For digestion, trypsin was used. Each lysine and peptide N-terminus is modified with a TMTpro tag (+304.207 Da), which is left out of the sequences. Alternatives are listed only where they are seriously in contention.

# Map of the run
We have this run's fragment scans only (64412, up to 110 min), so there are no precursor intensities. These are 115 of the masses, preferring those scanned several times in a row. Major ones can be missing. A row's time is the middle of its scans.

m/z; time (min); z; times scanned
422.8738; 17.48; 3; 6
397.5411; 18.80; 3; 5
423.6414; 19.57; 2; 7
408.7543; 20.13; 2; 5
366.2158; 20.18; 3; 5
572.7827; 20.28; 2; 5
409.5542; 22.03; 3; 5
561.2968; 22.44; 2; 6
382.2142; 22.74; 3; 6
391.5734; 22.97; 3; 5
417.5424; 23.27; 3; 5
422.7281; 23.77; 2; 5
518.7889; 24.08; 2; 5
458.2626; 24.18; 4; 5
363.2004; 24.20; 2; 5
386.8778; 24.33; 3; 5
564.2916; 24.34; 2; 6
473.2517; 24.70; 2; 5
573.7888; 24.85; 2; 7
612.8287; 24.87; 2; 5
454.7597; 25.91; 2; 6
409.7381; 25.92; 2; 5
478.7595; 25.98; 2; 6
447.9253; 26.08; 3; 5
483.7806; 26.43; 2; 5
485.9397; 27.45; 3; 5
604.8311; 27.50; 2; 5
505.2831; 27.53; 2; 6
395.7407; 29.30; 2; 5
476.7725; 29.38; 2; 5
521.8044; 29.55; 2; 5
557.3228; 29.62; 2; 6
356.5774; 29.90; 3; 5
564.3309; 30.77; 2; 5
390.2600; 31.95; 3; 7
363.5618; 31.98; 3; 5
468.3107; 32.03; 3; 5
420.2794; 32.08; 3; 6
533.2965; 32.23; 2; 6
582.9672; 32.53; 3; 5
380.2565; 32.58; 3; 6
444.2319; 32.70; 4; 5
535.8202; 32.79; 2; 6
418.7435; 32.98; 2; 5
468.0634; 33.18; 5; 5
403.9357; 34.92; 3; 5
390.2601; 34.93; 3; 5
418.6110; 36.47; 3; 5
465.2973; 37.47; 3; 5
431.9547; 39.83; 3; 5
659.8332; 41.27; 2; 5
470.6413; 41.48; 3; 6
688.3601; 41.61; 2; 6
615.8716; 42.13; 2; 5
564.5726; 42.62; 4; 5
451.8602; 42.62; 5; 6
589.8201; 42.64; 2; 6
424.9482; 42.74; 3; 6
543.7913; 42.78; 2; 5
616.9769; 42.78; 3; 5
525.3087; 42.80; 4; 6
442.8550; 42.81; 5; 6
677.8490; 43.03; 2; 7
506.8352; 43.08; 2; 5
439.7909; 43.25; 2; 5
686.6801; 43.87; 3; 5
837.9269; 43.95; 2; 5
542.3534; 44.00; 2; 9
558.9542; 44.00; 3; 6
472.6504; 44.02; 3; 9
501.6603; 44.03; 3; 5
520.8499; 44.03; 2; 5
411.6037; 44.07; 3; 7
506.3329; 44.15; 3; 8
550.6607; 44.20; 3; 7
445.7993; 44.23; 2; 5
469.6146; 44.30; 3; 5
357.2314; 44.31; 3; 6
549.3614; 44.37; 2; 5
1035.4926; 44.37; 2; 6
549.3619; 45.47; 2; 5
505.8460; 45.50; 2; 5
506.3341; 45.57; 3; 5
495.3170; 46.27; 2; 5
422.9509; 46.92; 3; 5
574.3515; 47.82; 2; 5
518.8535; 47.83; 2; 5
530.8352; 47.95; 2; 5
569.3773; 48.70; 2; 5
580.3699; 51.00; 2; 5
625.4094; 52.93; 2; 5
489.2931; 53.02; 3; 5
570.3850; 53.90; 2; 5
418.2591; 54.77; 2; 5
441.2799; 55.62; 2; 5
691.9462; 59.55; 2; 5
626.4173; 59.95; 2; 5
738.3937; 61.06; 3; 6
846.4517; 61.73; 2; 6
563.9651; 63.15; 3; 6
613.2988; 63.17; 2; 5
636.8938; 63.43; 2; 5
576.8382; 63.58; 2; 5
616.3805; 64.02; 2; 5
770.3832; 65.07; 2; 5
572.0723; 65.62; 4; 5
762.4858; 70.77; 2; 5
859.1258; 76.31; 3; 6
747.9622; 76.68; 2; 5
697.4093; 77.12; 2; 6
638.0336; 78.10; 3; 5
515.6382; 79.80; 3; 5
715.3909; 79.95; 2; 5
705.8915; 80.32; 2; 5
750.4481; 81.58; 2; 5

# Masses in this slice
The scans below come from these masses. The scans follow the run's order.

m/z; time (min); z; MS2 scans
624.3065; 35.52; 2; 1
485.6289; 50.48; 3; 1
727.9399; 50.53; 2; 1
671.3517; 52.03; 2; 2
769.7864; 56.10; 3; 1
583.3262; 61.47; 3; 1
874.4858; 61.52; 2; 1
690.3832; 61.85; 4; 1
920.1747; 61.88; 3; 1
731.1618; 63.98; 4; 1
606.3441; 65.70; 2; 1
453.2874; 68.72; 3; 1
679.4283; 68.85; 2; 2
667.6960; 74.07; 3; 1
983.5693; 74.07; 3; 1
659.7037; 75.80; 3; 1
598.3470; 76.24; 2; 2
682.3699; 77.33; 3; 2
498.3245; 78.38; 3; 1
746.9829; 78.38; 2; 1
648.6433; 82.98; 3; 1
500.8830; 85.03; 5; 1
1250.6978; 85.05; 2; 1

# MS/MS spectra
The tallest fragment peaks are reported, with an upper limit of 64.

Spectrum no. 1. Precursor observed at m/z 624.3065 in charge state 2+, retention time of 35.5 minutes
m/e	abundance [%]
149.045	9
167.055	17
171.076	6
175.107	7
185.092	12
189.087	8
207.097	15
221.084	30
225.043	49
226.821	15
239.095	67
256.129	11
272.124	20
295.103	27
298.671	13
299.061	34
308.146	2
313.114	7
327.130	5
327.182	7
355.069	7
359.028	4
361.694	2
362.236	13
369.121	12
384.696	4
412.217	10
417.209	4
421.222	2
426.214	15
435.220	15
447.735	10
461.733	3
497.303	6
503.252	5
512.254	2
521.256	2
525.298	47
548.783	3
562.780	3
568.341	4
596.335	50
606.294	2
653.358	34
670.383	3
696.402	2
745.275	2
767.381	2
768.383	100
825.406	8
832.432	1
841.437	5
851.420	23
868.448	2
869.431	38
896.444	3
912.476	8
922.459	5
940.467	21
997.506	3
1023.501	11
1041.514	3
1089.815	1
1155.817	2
Interpretation: GYAGDTATTS
Conf.: confident
Other possibilities: none
Peak annotations: 189.087 -> y2-H2O, 207.097 -> y2, 308.146 -> y3, 362.236 -> b1, 497.303 -> a2, 525.298 -> b2, 568.341 -> a3, 596.335 -> b3, 653.358 -> b4, 768.383 -> b5, 841.437 -> a6, 851.420 -> b6-H2O, 869.431 -> b6, 912.476 -> a7, 922.459 -> b7-H2O, 940.467 -> b7, 1023.501 -> b8-H2O, 1041.514 -> b8

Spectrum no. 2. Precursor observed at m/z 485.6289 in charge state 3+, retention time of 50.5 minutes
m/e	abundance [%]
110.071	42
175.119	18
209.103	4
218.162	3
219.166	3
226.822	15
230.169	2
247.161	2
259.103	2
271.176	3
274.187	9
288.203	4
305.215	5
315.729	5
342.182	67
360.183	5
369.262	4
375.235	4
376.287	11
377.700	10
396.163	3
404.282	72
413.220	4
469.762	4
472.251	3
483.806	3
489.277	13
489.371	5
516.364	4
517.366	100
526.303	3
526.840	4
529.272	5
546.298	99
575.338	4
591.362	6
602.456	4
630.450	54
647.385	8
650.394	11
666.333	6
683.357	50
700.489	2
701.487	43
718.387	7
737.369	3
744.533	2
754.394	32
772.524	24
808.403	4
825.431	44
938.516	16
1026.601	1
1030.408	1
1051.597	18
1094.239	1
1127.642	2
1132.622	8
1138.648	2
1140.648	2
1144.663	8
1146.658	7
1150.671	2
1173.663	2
Interpretation: VIIAAHGNSLR
Conf.: confident
Other possibilities: none
Peak annotations: 110.071 -> immonium H, 175.119 -> y1, 209.103 -> AH internal, 259.103 -> GNS internal, 271.176 -> y2-NH3, 288.203 -> y2, 305.215 -> cleaved tag, 342.182 -> y6^2, 375.235 -> y3, 376.287 -> a1, 377.700 -> y7^2, 396.163 -> HGNS internal, 404.282 -> b1, 413.220 -> y8^2, 469.762 -> y9^2, 472.251 -> y4-NH3, 483.806 -> b7^2, 489.277 -> y4, 489.371 -> a2, 517.366 -> b2, 526.303 -> y10^2, 529.272 -> y5-NH3, 546.298 -> y5, 575.338 -> b9-H2O^2, 602.456 -> a3, 630.450 -> b3, 666.333 -> y6-NH3, 683.357 -> y6, 701.487 -> b4, 737.369 -> y7-NH3, 744.533 -> a5, 754.394 -> y7, 772.524 -> b5, 808.403 -> y8-NH3, 825.431 -> y8, 938.516 -> y9, 1051.597 -> y10

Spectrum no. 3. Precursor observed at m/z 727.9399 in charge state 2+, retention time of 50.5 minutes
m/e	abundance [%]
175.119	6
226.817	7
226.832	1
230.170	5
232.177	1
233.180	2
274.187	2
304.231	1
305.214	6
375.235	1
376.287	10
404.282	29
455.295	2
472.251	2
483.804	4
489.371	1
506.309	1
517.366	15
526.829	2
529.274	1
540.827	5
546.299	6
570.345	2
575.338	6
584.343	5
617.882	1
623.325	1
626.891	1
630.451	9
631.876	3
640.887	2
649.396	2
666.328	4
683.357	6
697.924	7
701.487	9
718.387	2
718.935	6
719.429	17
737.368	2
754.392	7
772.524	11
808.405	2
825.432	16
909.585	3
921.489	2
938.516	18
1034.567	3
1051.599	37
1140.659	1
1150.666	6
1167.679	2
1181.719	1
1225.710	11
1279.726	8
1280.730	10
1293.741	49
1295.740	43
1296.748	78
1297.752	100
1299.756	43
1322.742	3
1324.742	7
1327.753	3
Same neutral mass as scan 2, in a different charge state and at about the same time. The peaks in common include scan 2's y1, y3, y5, y6, y7, y8, y9 and y10.
Interpretation: VIIAAHGNSLR
Conf.: confident
Other possibilities: none
Peak annotations: 175.119 -> y1, 305.214 -> cleaved tag, 375.235 -> y3, 376.287 -> a1, 404.282 -> b1, 455.295 -> b6^2, 472.251 -> y4-NH3, 483.804 -> b7^2, 489.371 -> a2, 517.366 -> b2, 529.274 -> y5-NH3, 540.827 -> b8^2, 546.299 -> y5, 575.338 -> b9-H2O^2, 584.343 -> b9^2, 630.451 -> b3, 631.876 -> b10-H2O^2, 640.887 -> b10^2, 666.328 -> y6-NH3, 683.357 -> y6, 701.487 -> b4, 718.935 -> precursor-H2O^2, 719.429 -> precursor-NH3^2, 737.368 -> y7-NH3, 754.392 -> y7, 772.524 -> b5, 808.405 -> y8-NH3, 825.432 -> y8, 909.585 -> b6, 921.489 -> y9-NH3, 938.516 -> y9, 1034.567 -> y10-NH3, 1051.599 -> y10, 1167.679 -> b9

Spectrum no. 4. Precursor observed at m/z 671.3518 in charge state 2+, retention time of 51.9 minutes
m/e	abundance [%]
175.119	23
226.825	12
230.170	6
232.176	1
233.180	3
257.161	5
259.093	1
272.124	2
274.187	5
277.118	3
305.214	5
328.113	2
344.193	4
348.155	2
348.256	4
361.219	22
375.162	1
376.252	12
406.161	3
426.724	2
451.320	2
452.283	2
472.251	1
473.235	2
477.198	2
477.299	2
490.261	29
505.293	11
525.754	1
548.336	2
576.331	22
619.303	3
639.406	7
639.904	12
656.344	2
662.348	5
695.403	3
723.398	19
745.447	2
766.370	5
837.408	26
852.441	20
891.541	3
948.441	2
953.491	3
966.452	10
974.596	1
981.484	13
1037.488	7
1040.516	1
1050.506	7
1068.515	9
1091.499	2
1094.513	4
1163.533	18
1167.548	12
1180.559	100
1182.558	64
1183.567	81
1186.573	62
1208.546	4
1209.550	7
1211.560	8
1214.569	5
Interpretation: AEAFEESVR
Conf.: confident
Other possibilities: none
Peak annotations: 175.119 -> y1, 257.161 -> y2-NH3, 274.187 -> y2, 305.214 -> cleaved tag, 344.193 -> y3-NH3, 348.155 -> EAF internal, 348.256 -> a1, 361.219 -> y3, 376.252 -> b1, 406.161 -> FEE internal, 472.251 -> y4-H2O, 473.235 -> y4-NH3, 477.198 -> EAFE internal, 477.299 -> a2, 490.261 -> y4, 505.293 -> b2, 548.336 -> a3, 576.331 -> b3, 619.303 -> y5, 662.348 -> precursor-H2O^2, 695.403 -> a4, 723.398 -> b4, 766.370 -> y6, 837.408 -> y7, 852.441 -> b5, 948.441 -> y8-H2O, 953.491 -> a6, 966.452 -> y8, 981.484 -> b6, 1040.516 -> a7, 1050.506 -> b7-H2O, 1068.515 -> b7

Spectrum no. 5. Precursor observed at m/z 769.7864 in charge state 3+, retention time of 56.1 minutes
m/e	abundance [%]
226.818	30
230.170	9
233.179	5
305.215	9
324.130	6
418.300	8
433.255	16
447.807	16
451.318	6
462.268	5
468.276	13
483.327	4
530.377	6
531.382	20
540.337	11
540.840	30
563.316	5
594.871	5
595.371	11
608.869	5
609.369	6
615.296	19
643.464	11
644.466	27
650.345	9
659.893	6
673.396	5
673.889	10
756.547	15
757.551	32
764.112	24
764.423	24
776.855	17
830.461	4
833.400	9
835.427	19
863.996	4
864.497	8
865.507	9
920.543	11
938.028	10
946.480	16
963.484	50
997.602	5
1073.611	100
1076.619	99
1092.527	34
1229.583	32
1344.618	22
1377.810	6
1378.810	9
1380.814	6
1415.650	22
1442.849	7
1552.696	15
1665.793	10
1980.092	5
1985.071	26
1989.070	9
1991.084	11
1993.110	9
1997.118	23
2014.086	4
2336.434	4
Interpretation: YLNSLKDREEK
Conf.: likely
Other possibilities: none
Peak annotations: 305.215 -> cleaved tag, 433.255 -> y4^2, 451.318 -> y1, 468.276 -> b1, 764.112 -> precursor-NH3^3, 764.423 -> b4-H2O, 863.996 -> y9^2, 864.497 -> b9^2, 865.507 -> y4, 920.543 -> y10^2, 1442.849 -> b7
Likely interfering peptide: ILILHADHEQNASTSTVR [z=3] - 462.268 -> y4, 531.382 -> b2, 563.316 -> y5, 644.466 -> b3, 650.345 -> y6, 757.551 -> b4, 835.427 -> y8, 963.484 -> y9, 1092.527 -> y10, 1229.583 -> y11, 1344.618 -> y12, 1415.650 -> y13, 1552.696 -> y14, 1665.793 -> y15

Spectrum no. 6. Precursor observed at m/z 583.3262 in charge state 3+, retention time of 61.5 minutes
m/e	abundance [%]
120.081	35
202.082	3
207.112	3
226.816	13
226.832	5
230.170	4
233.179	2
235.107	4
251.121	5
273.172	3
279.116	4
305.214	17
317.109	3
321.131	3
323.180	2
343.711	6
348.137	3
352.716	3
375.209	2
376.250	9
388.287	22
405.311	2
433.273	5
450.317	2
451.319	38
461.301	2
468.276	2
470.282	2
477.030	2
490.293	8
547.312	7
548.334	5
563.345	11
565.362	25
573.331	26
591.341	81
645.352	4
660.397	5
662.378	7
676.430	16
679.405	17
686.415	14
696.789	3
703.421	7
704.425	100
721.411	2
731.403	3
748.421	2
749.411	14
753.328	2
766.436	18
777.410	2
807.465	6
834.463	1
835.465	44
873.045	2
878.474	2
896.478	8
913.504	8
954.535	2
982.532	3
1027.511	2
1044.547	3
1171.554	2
Interpretation: AGGTIMFSNNK
Conf.: confident
Other possibilities: none
Peak annotations: 120.081 -> immonium F, 202.082 -> SN internal, 207.112 -> FS-CO internal, 235.107 -> FS internal, 251.121 -> MF-CO internal, 279.116 -> MF internal, 305.214 -> cleaved tag, 375.209 -> y4-NH3^2, 376.250 -> b1, 433.273 -> b2, 451.319 -> y1, 490.293 -> b3, 548.334 -> y2-NH3, 563.345 -> a4, 565.362 -> y2, 573.331 -> b4-H2O, 591.341 -> b4, 662.378 -> y3-NH3, 676.430 -> a5, 679.405 -> y3, 686.415 -> b5-H2O, 704.425 -> b5, 748.421 -> y4-H2O, 749.411 -> y4-NH3, 766.436 -> y4, 807.465 -> a6, 835.465 -> b6, 896.478 -> y5-NH3, 913.504 -> y5, 954.535 -> a7, 982.532 -> b7, 1027.511 -> y6-NH3, 1044.547 -> y6

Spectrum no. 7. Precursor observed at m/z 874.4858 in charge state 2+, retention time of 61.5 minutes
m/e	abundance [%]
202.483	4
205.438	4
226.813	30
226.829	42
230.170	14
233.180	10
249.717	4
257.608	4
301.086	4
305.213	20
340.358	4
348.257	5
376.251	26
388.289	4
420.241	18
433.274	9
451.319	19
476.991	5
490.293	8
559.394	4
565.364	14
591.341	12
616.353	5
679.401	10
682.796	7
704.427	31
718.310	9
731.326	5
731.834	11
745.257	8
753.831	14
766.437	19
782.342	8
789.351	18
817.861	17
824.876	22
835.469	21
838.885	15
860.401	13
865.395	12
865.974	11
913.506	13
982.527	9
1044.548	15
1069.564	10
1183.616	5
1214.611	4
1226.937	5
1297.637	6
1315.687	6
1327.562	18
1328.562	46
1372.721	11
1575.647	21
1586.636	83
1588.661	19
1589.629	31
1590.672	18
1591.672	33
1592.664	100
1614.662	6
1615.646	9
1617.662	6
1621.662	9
The same neutral mass as scan 6, at another charge and at about the same time. The peaks in common include scan 6's b6, b7, y1, y2, y3, y4, y5 and y6.
Interpretation: AGGTIMFSNNK
Conf.: confident
Other possibilities: none
Peak annotations: 305.213 -> cleaved tag, 348.257 -> a1, 376.251 -> b1, 433.274 -> b2, 451.319 -> y1, 490.293 -> b3, 565.364 -> y2, 591.341 -> b4, 679.401 -> y3, 704.427 -> b5, 766.437 -> y4, 835.469 -> b6, 865.974 -> precursor-NH3^2, 913.506 -> y5, 982.527 -> b7, 1044.548 -> y6, 1069.564 -> b8, 1183.616 -> b9, 1297.637 -> b10, 1315.687 -> y9, 1372.721 -> y10

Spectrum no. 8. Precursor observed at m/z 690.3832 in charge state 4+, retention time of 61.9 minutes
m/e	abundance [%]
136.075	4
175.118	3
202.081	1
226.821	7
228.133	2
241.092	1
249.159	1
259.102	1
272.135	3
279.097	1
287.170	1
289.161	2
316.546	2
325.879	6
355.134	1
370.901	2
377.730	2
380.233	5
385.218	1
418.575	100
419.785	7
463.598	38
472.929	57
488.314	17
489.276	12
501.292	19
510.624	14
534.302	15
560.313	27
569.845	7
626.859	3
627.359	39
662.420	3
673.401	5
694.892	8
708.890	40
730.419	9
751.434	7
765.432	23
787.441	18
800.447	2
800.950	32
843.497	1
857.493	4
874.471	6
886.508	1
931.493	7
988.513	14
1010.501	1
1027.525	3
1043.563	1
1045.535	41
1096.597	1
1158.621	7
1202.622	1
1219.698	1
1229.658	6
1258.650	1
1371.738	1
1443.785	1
Interpretation: TKHYDYIAIGGGSGGIASINR
Conf.: confident
Other possibilities: none
Peak annotations: 136.075 -> immonium Y, 175.118 -> y1, 202.081 -> GGS internal, 228.133 -> IN internal, 259.102 -> GGGS internal, 272.135 -> y2-NH3, 279.097 -> YD internal, 289.161 -> y2, 325.879 -> b3^3, 380.233 -> b4^3, 385.218 -> y3-NH3, 418.575 -> b5^3, 419.785 -> b2^2, 472.929 -> b6^3, 488.314 -> b3^2, 489.276 -> y4, 510.624 -> b7^3, 534.302 -> b8^3, 560.313 -> y5, 569.845 -> b4^2, 627.359 -> b5^2, 673.401 -> y6, 708.890 -> b6^2, 730.419 -> y7, 765.432 -> b7^2, 787.441 -> y8, 800.950 -> b8^2, 857.493 -> b9^2, 874.471 -> y9, 931.493 -> y10, 988.513 -> y11, 1027.525 -> y12-H2O, 1043.563 -> b15^2, 1045.535 -> y12, 1158.621 -> y13, 1229.658 -> y14

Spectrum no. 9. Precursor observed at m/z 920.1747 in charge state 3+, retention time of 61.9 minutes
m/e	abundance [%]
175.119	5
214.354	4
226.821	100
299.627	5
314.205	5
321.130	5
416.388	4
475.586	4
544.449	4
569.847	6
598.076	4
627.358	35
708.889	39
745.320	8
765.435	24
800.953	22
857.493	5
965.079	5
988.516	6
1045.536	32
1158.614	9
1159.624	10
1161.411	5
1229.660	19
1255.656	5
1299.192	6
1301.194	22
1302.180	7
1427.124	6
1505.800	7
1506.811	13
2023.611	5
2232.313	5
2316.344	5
Same neutral mass as scan 8, in a different charge state and at about the same time. The peaks in common include that scan's b7^2, b8^2, b9^2, y1, y11, y12, y13 and y14.
Interpretation: TKHYDYIAIGGGSGGIASINR
Conf.: probable
Other possibilities: none
Peak annotations: 175.119 -> y1, 569.847 -> b4^2, 627.358 -> b5^2, 708.889 -> b6^2, 765.435 -> b7^2, 800.953 -> b8^2, 857.493 -> b9^2, 988.516 -> y11, 1045.536 -> y12, 1158.614 -> y13, 1159.624 -> y13+i, 1229.660 -> y14, 1505.800 -> y16, 1506.811 -> y16+i

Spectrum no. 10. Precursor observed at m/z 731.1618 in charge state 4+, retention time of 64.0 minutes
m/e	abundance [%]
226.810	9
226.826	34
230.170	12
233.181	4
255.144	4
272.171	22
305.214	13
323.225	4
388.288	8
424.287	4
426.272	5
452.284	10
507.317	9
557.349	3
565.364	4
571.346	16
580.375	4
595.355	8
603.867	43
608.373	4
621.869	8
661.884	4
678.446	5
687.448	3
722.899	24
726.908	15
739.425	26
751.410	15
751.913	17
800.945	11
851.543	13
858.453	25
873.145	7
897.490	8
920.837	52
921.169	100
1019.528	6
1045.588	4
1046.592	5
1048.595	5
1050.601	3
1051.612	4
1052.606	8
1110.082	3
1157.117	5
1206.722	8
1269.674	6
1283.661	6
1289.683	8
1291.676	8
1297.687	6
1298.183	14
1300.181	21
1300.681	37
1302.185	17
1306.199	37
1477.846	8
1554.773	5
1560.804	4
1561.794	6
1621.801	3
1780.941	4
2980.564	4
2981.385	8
Interpretation: FKEQTSDGVDQNLFKPR
Conf.: confident
Other possibilities: none
Peak annotations: 255.144 -> y2-NH3, 272.171 -> y2, 305.214 -> cleaved tag, 424.287 -> a1, 426.272 -> y4^2, 452.284 -> b1, 507.317 -> b3^2, 571.346 -> b4^2, 595.355 -> y7-NH3^2, 603.867 -> y7^2, 621.869 -> b5^2, 687.448 -> y3-NH3, 722.899 -> b7^2, 726.908 -> precursor-NH3^4, 739.425 -> y10^2, 751.410 -> b8^2, 751.913 -> b8^2+i, 800.945 -> b9^2, 851.543 -> y4, 858.453 -> b10^2, 1019.528 -> y15^2, 1206.722 -> y7, 1477.846 -> y10, 1780.941 -> y13

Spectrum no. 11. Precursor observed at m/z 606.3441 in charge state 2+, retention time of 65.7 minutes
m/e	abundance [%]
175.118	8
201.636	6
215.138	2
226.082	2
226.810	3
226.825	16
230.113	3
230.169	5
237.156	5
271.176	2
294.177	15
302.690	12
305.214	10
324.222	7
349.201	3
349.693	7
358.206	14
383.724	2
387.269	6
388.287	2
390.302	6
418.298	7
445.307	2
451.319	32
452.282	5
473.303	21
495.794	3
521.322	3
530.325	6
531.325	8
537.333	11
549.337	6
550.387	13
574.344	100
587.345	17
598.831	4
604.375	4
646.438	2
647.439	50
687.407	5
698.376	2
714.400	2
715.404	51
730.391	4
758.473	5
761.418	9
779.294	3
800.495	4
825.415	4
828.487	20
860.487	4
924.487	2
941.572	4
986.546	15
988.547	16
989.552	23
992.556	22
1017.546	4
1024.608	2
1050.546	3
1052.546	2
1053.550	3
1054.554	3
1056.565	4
Interpretation: IMM(ox)EVIR
Conf.: probable
Other possibilities: none
Peak annotations: 175.118 -> y1, 271.176 -> y2-NH3, 305.214 -> cleaved tag, 387.269 -> y3, 390.302 -> a1, 418.298 -> b1, 531.325 -> b2-H2O, 549.337 -> b2, 574.344 -> precursor-CH4SO^2, 730.391 -> y6-CH4SO, 761.418 -> b4-CH4SO, 825.415 -> b4, 860.487 -> b5-CH4SO, 924.487 -> b5

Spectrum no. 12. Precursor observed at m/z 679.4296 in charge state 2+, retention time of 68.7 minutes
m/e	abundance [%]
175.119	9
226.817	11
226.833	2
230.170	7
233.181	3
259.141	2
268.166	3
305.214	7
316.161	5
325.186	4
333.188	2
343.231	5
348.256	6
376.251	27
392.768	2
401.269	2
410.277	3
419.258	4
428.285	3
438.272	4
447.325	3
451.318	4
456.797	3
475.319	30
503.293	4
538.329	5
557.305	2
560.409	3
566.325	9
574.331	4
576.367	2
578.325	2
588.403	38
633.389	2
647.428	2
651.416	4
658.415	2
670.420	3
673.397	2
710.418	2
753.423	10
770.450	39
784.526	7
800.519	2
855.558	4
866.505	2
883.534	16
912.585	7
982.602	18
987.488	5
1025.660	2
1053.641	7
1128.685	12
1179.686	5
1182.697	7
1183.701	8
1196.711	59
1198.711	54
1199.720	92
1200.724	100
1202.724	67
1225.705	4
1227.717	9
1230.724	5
Interpretation: AVIPVAGLGTR
Conf.: confident
Other possibilities: none
Peak annotations: 175.119 -> y1, 259.141 -> y2-NH3, 268.166 -> PVA internal, 305.214 -> cleaved tag, 316.161 -> y3-NH3, 325.186 -> PVAG internal, 333.188 -> y3, 348.256 -> a1, 376.251 -> b1, 438.272 -> PVAGL internal, 447.325 -> a2, 475.319 -> b2, 503.293 -> y5, 557.305 -> y6-NH3, 560.409 -> a3, 574.331 -> y6, 588.403 -> b3, 670.420 -> precursor-H2O^2, 673.397 -> y7, 753.423 -> y8-NH3, 770.450 -> y8, 784.526 -> b5, 855.558 -> b6, 866.505 -> y9-NH3, 883.534 -> y9, 912.585 -> b7, 982.602 -> y10, 1025.660 -> b8

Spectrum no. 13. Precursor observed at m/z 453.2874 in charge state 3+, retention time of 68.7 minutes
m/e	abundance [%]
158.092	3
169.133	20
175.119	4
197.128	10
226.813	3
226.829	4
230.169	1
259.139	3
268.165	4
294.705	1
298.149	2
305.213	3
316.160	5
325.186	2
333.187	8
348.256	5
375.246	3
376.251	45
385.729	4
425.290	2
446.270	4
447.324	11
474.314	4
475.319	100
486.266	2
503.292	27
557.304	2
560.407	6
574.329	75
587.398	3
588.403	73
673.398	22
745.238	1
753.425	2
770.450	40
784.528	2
The same neutral mass as scan 12, at another charge and at about the same time. Shared peaks include that scan's b3, b5, y1, y3, y5, y6, y7 and y8.
Interpretation: AVIPVAGLGTR
Conf.: confident
Other possibilities: none
Peak annotations: 158.092 -> y1-NH3, 169.133 -> PV-CO internal, 175.119 -> y1, 197.128 -> PV internal, 259.139 -> y2-NH3, 268.165 -> PVA internal, 305.213 -> cleaved tag, 316.160 -> y3-NH3, 325.186 -> PVAG internal, 333.187 -> y3, 348.256 -> a1, 376.251 -> b1, 385.729 -> y8^2, 446.270 -> y4, 447.324 -> a2, 475.319 -> b2, 486.266 -> y5-NH3, 503.292 -> y5, 557.304 -> y6-NH3, 560.407 -> a3, 574.329 -> y6, 588.403 -> b3, 673.398 -> y7, 753.425 -> y8-NH3, 770.450 -> y8, 784.528 -> b5

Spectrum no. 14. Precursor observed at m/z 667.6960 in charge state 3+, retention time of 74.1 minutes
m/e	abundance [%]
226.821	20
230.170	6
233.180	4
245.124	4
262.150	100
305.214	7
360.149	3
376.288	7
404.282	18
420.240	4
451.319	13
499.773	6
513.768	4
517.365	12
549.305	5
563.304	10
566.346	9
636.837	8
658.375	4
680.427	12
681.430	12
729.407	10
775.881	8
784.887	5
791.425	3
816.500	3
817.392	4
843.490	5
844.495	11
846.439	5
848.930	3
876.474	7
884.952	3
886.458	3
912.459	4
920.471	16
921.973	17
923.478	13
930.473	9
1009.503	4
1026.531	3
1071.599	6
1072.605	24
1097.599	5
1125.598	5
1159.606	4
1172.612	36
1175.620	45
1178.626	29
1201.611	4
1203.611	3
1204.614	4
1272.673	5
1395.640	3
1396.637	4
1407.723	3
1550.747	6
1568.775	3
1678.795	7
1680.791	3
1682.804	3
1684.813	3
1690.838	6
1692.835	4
Interpretation: DRWTYVFYDK
Conf.: confident
Other possibilities: none
Peak annotations: 305.214 -> cleaved tag, 420.240 -> b1, 451.319 -> y1, 513.768 -> b5^2, 563.304 -> b6^2, 566.346 -> y2, 636.837 -> b7^2, 729.407 -> y3, 775.881 -> b9^2, 791.425 -> y9^2, 846.439 -> b4-NH3, 876.474 -> y4, 1009.503 -> b5-NH3, 1026.531 -> b5, 1097.599 -> a6, 1125.598 -> b6, 1272.673 -> b7, 1407.723 -> y8-H2O, 1550.747 -> b9

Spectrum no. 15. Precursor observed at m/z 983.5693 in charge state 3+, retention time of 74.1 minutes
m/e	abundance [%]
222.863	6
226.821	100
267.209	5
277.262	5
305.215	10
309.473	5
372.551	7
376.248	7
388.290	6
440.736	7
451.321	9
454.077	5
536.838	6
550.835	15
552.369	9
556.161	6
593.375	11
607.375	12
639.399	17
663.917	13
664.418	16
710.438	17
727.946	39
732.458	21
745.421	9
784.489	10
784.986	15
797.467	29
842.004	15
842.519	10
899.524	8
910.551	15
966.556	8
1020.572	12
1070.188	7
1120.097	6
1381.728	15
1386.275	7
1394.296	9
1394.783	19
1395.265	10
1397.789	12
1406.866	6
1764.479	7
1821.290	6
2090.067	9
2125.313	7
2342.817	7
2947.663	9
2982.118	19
Interpretation: AYKEILQIN(deam)GGNQLSASTK
Conf.: probable
Other possibilities: none
Peak annotations: 305.215 -> cleaved tag, 376.248 -> b1, 451.321 -> y1, 550.835 -> b4^2, 552.369 -> y2, 607.375 -> b5^2, 639.399 -> y3, 663.917 -> b6^2, 664.418 -> b6^2+i, 710.438 -> y4, 727.946 -> b7^2, 784.489 -> b8^2, 784.986 -> b8^2+i, 797.467 -> y5, 842.004 -> b9^2, 910.551 -> y6, 1381.728 -> y11

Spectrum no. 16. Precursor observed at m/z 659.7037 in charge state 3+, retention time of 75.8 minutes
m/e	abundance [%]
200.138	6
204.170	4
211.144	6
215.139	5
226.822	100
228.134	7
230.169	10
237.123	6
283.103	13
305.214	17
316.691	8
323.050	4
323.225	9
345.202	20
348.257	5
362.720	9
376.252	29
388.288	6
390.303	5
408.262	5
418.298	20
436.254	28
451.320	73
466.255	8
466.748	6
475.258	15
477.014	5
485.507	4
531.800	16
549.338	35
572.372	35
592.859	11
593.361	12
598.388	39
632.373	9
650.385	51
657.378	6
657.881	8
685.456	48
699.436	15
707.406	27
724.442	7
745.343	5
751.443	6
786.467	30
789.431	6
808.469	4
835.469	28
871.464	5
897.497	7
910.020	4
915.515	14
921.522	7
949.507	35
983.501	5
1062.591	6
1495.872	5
Interpretation: MLTGQNLESTFK
Conf.: confident
Other possibilities: none
Peak annotations: 200.138 -> NL-CO internal, 215.139 -> LT internal, 228.134 -> NL internal, 305.214 -> cleaved tag, 408.262 -> a1, 436.254 -> b1, 451.320 -> y1, 549.338 -> b2, 598.388 -> y2, 632.373 -> b3-H2O, 650.385 -> b3, 699.436 -> y3, 707.406 -> b4, 786.467 -> y4, 835.469 -> b5, 897.497 -> y5-H2O, 915.515 -> y5, 949.507 -> b6, 1062.591 -> b7

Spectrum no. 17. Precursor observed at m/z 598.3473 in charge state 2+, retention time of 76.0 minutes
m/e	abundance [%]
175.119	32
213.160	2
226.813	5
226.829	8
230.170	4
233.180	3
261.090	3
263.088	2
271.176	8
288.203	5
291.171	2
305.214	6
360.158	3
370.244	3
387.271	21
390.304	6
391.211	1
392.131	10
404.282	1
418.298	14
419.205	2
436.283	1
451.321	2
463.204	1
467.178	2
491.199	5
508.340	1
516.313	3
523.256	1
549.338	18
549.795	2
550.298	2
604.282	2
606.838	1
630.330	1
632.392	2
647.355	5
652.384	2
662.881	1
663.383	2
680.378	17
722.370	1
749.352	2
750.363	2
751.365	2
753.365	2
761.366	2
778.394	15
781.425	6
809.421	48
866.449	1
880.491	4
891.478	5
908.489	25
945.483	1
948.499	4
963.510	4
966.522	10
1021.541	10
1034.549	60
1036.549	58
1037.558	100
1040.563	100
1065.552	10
Relative to scan 11, this peptide measures about 15.99 Da lighter. Shared peaks include scan 11's b1, b2, y1 and y3. Moved by the same mass: scan 11's b4 to 809.421, b5 to 908.489.
Interpretation: IMMEVIR
Conf.: confident
Other possibilities: none
Peak annotations: 175.119 -> y1, 271.176 -> y2-NH3, 288.203 -> y2, 305.214 -> cleaved tag, 360.158 -> MEV internal, 370.244 -> y3-NH3, 387.271 -> y3, 390.304 -> a1, 392.131 -> MME internal, 418.298 -> b1, 491.199 -> MMEV internal, 516.313 -> y4, 549.338 -> b2, 630.330 -> y5-NH3, 647.355 -> y5, 652.384 -> a3, 680.378 -> b3, 761.366 -> y6-NH3, 778.394 -> y6, 781.425 -> a4, 809.421 -> b4, 880.491 -> a5, 908.489 -> b5

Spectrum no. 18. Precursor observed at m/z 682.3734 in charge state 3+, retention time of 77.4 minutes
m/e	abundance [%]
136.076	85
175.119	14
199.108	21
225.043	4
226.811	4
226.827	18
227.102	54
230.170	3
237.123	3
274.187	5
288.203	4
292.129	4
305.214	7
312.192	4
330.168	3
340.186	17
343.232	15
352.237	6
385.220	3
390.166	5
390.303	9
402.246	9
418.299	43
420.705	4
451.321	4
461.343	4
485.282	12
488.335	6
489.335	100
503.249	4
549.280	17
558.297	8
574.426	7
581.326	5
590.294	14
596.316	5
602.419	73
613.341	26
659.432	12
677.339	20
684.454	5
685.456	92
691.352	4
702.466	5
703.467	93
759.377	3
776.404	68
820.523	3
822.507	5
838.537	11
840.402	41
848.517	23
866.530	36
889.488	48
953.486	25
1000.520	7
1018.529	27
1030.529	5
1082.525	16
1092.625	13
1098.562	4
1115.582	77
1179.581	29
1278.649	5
Interpretation: LAITYPEIYQM(ox)QVR
Conf.: confident
Other possibilities: none
Peak annotations: 136.076 -> immonium Y, 175.119 -> y1, 199.108 -> PE-CO internal, 227.102 -> PE internal, 274.187 -> y2, 292.129 -> YQ internal, 305.214 -> cleaved tag, 340.186 -> PEI internal, 385.220 -> y3-NH3, 390.166 -> YPE internal, 390.303 -> a1, 402.246 -> y3, 418.299 -> b1, 420.705 -> y6^2, 461.343 -> a2, 485.282 -> y4-CH4SO, 489.335 -> b2, 503.249 -> YPEI internal, 549.280 -> y4, 558.297 -> y9-CH4SO^2, 574.426 -> a3, 590.294 -> y9^2, 602.419 -> b3, 613.341 -> y5-CH4SO, 677.339 -> y5, 685.456 -> b4-H2O, 703.467 -> b4, 776.404 -> y6-CH4SO, 838.537 -> a5, 840.402 -> y6, 848.517 -> b5-H2O, 866.530 -> b5, 889.488 -> y7-CH4SO, 953.486 -> y7, 1018.529 -> y8-CH4SO, 1082.525 -> y8, 1092.625 -> b7, 1115.582 -> y9-CH4SO, 1179.581 -> y9, 1278.649 -> y10-CH4SO

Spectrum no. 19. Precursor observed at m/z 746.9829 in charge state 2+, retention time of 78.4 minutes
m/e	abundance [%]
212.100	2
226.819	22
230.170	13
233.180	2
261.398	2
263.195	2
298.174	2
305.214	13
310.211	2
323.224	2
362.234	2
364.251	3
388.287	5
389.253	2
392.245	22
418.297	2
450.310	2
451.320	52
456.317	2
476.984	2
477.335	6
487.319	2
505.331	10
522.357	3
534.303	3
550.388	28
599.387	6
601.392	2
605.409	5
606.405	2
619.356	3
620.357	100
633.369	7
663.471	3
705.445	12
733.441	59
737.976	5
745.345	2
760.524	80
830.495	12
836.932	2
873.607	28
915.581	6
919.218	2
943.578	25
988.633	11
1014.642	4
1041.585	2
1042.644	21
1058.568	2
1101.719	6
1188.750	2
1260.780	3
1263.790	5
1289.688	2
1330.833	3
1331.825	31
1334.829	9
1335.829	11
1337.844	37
Interpretation: SIDLPIVK
Conf.: confident
Other possibilities: none
Peak annotations: 305.214 -> cleaved tag, 310.211 -> PIV internal, 364.251 -> a1, 392.245 -> b1, 451.320 -> y1, 477.335 -> a2, 487.319 -> b2-H2O, 505.331 -> b2, 550.388 -> y2, 620.357 -> b3, 663.471 -> y3, 705.445 -> a4, 733.441 -> b4, 737.976 -> precursor-H2O^2, 760.524 -> y4, 830.495 -> b5, 873.607 -> y5, 915.581 -> a6, 943.578 -> b6, 988.633 -> y6, 1042.644 -> b7, 1101.719 -> y7

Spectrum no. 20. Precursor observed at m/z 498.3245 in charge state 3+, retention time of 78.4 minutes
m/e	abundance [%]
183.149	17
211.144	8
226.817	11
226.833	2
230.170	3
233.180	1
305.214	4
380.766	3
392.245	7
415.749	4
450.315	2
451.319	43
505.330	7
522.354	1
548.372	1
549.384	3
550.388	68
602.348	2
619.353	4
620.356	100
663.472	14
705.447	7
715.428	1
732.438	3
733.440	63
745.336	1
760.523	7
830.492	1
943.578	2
Same neutral mass as scan 19, in a different charge state and at about the same time. Recurring here: scan 19's b3, b4, b5, b6, y1, y2, y3 and y4.
Interpretation: SIDLPIVK
Conf.: confident
Other possibilities: none
Peak annotations: 183.149 -> LP-CO internal, 211.144 -> LP internal, 305.214 -> cleaved tag, 380.766 -> y4^2, 392.245 -> b1, 451.319 -> y1, 505.330 -> b2, 550.388 -> y2, 602.348 -> b3-H2O, 620.356 -> b3, 663.472 -> y3, 705.447 -> a4, 715.428 -> b4-H2O, 733.440 -> b4, 760.523 -> y4, 830.492 -> b5, 943.578 -> b6

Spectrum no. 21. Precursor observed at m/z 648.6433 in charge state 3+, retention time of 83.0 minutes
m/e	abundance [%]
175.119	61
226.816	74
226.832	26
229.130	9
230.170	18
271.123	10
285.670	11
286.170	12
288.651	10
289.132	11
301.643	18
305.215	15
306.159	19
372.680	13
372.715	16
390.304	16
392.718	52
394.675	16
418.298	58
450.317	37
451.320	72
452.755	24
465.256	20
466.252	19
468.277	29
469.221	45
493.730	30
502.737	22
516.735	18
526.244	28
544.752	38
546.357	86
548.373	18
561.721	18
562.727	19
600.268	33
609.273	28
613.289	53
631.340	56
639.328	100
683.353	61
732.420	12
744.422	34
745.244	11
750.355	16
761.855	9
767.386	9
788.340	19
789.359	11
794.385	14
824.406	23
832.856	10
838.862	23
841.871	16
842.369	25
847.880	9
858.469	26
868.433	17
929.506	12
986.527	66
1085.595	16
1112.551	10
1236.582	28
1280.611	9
Interpretation: none found

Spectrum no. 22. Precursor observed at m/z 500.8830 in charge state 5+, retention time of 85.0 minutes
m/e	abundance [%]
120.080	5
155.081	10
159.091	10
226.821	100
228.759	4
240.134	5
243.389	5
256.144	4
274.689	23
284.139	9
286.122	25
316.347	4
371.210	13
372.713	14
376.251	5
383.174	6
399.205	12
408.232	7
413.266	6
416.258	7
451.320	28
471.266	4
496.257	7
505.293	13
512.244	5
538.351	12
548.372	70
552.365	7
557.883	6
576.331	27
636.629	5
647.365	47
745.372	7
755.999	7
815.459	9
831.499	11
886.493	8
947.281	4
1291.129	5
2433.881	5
Interpretation: AEAAPAATGGGIPGMLPWPK
Conf.: probable
Other possibilities: none
Peak annotations: 155.081 -> PG internal, 159.091 -> immonium W, 240.134 -> AAP internal, 256.144 -> PW-CO internal, 274.689 -> y2^2, 284.139 -> PW internal, 286.122 -> PGM internal, 376.251 -> b1, 399.205 -> IPGM internal, 416.258 -> y4^2, 451.320 -> y1, 496.257 -> PGMLP internal, 505.293 -> b2, 548.372 -> y2, 576.331 -> b3, 647.365 -> b4, 815.459 -> b6, 831.499 -> y4, 886.493 -> b7

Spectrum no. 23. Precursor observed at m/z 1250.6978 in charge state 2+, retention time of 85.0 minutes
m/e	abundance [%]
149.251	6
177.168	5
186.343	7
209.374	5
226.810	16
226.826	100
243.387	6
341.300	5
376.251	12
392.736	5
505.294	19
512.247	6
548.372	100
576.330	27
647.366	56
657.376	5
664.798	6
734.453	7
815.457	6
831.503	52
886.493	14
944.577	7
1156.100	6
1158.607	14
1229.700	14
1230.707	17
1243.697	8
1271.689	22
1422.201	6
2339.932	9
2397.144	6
The same neutral mass as scan 22, in a different charge state and at about the same time. The peaks in common include that scan's b1, b2, b3, b4, b6, b7, y2 and y4.
Interpretation: AEAAPAATGGGIPGMLPWPK
Conf.: confident
Other possibilities: none
Peak annotations: 376.251 -> b1, 505.294 -> b2, 548.372 -> y2, 576.330 -> b3, 647.366 -> b4, 734.453 -> y3, 815.457 -> b6, 831.503 -> y4, 886.493 -> b7, 1158.607 -> b11, 1229.700 -> y8, 1230.707 -> y8+i, 1243.697 -> a12, 1271.689 -> b12

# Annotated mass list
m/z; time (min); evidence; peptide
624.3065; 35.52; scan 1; GYAGDTATTS
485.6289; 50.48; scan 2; VIIAAHGNSLR
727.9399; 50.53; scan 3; VIIAAHGNSLR
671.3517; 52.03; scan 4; AEAFEESVR
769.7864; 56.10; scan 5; YLNSLKDREEK (uncertain)
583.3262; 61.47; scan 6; AGGTIMFSNNK
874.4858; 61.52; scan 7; AGGTIMFSNNK
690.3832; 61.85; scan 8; TKHYDYIAIGGGSGGIASINR
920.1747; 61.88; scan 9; TKHYDYIAIGGGSGGIASINR
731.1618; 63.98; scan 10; FKEQTSDGVDQNLFKPR
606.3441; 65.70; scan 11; IMM(ox)EVIR
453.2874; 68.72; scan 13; AVIPVAGLGTR
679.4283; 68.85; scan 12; AVIPVAGLGTR
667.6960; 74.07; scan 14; DRWTYVFYDK
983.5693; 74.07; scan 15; AYKEILQIN(deam)GGNQLSASTK
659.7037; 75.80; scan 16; MLTGQNLESTFK
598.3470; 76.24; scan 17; IMMEVIR
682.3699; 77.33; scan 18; LAITYPEIYQM(ox)QVR
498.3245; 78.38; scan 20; SIDLPIVK
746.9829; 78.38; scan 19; SIDLPIVK
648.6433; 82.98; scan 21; unlabelled
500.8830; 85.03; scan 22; AEAAPAATGGGIPGMLPWPK
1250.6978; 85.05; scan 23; AEAAPAATGGGIPGMLPWPK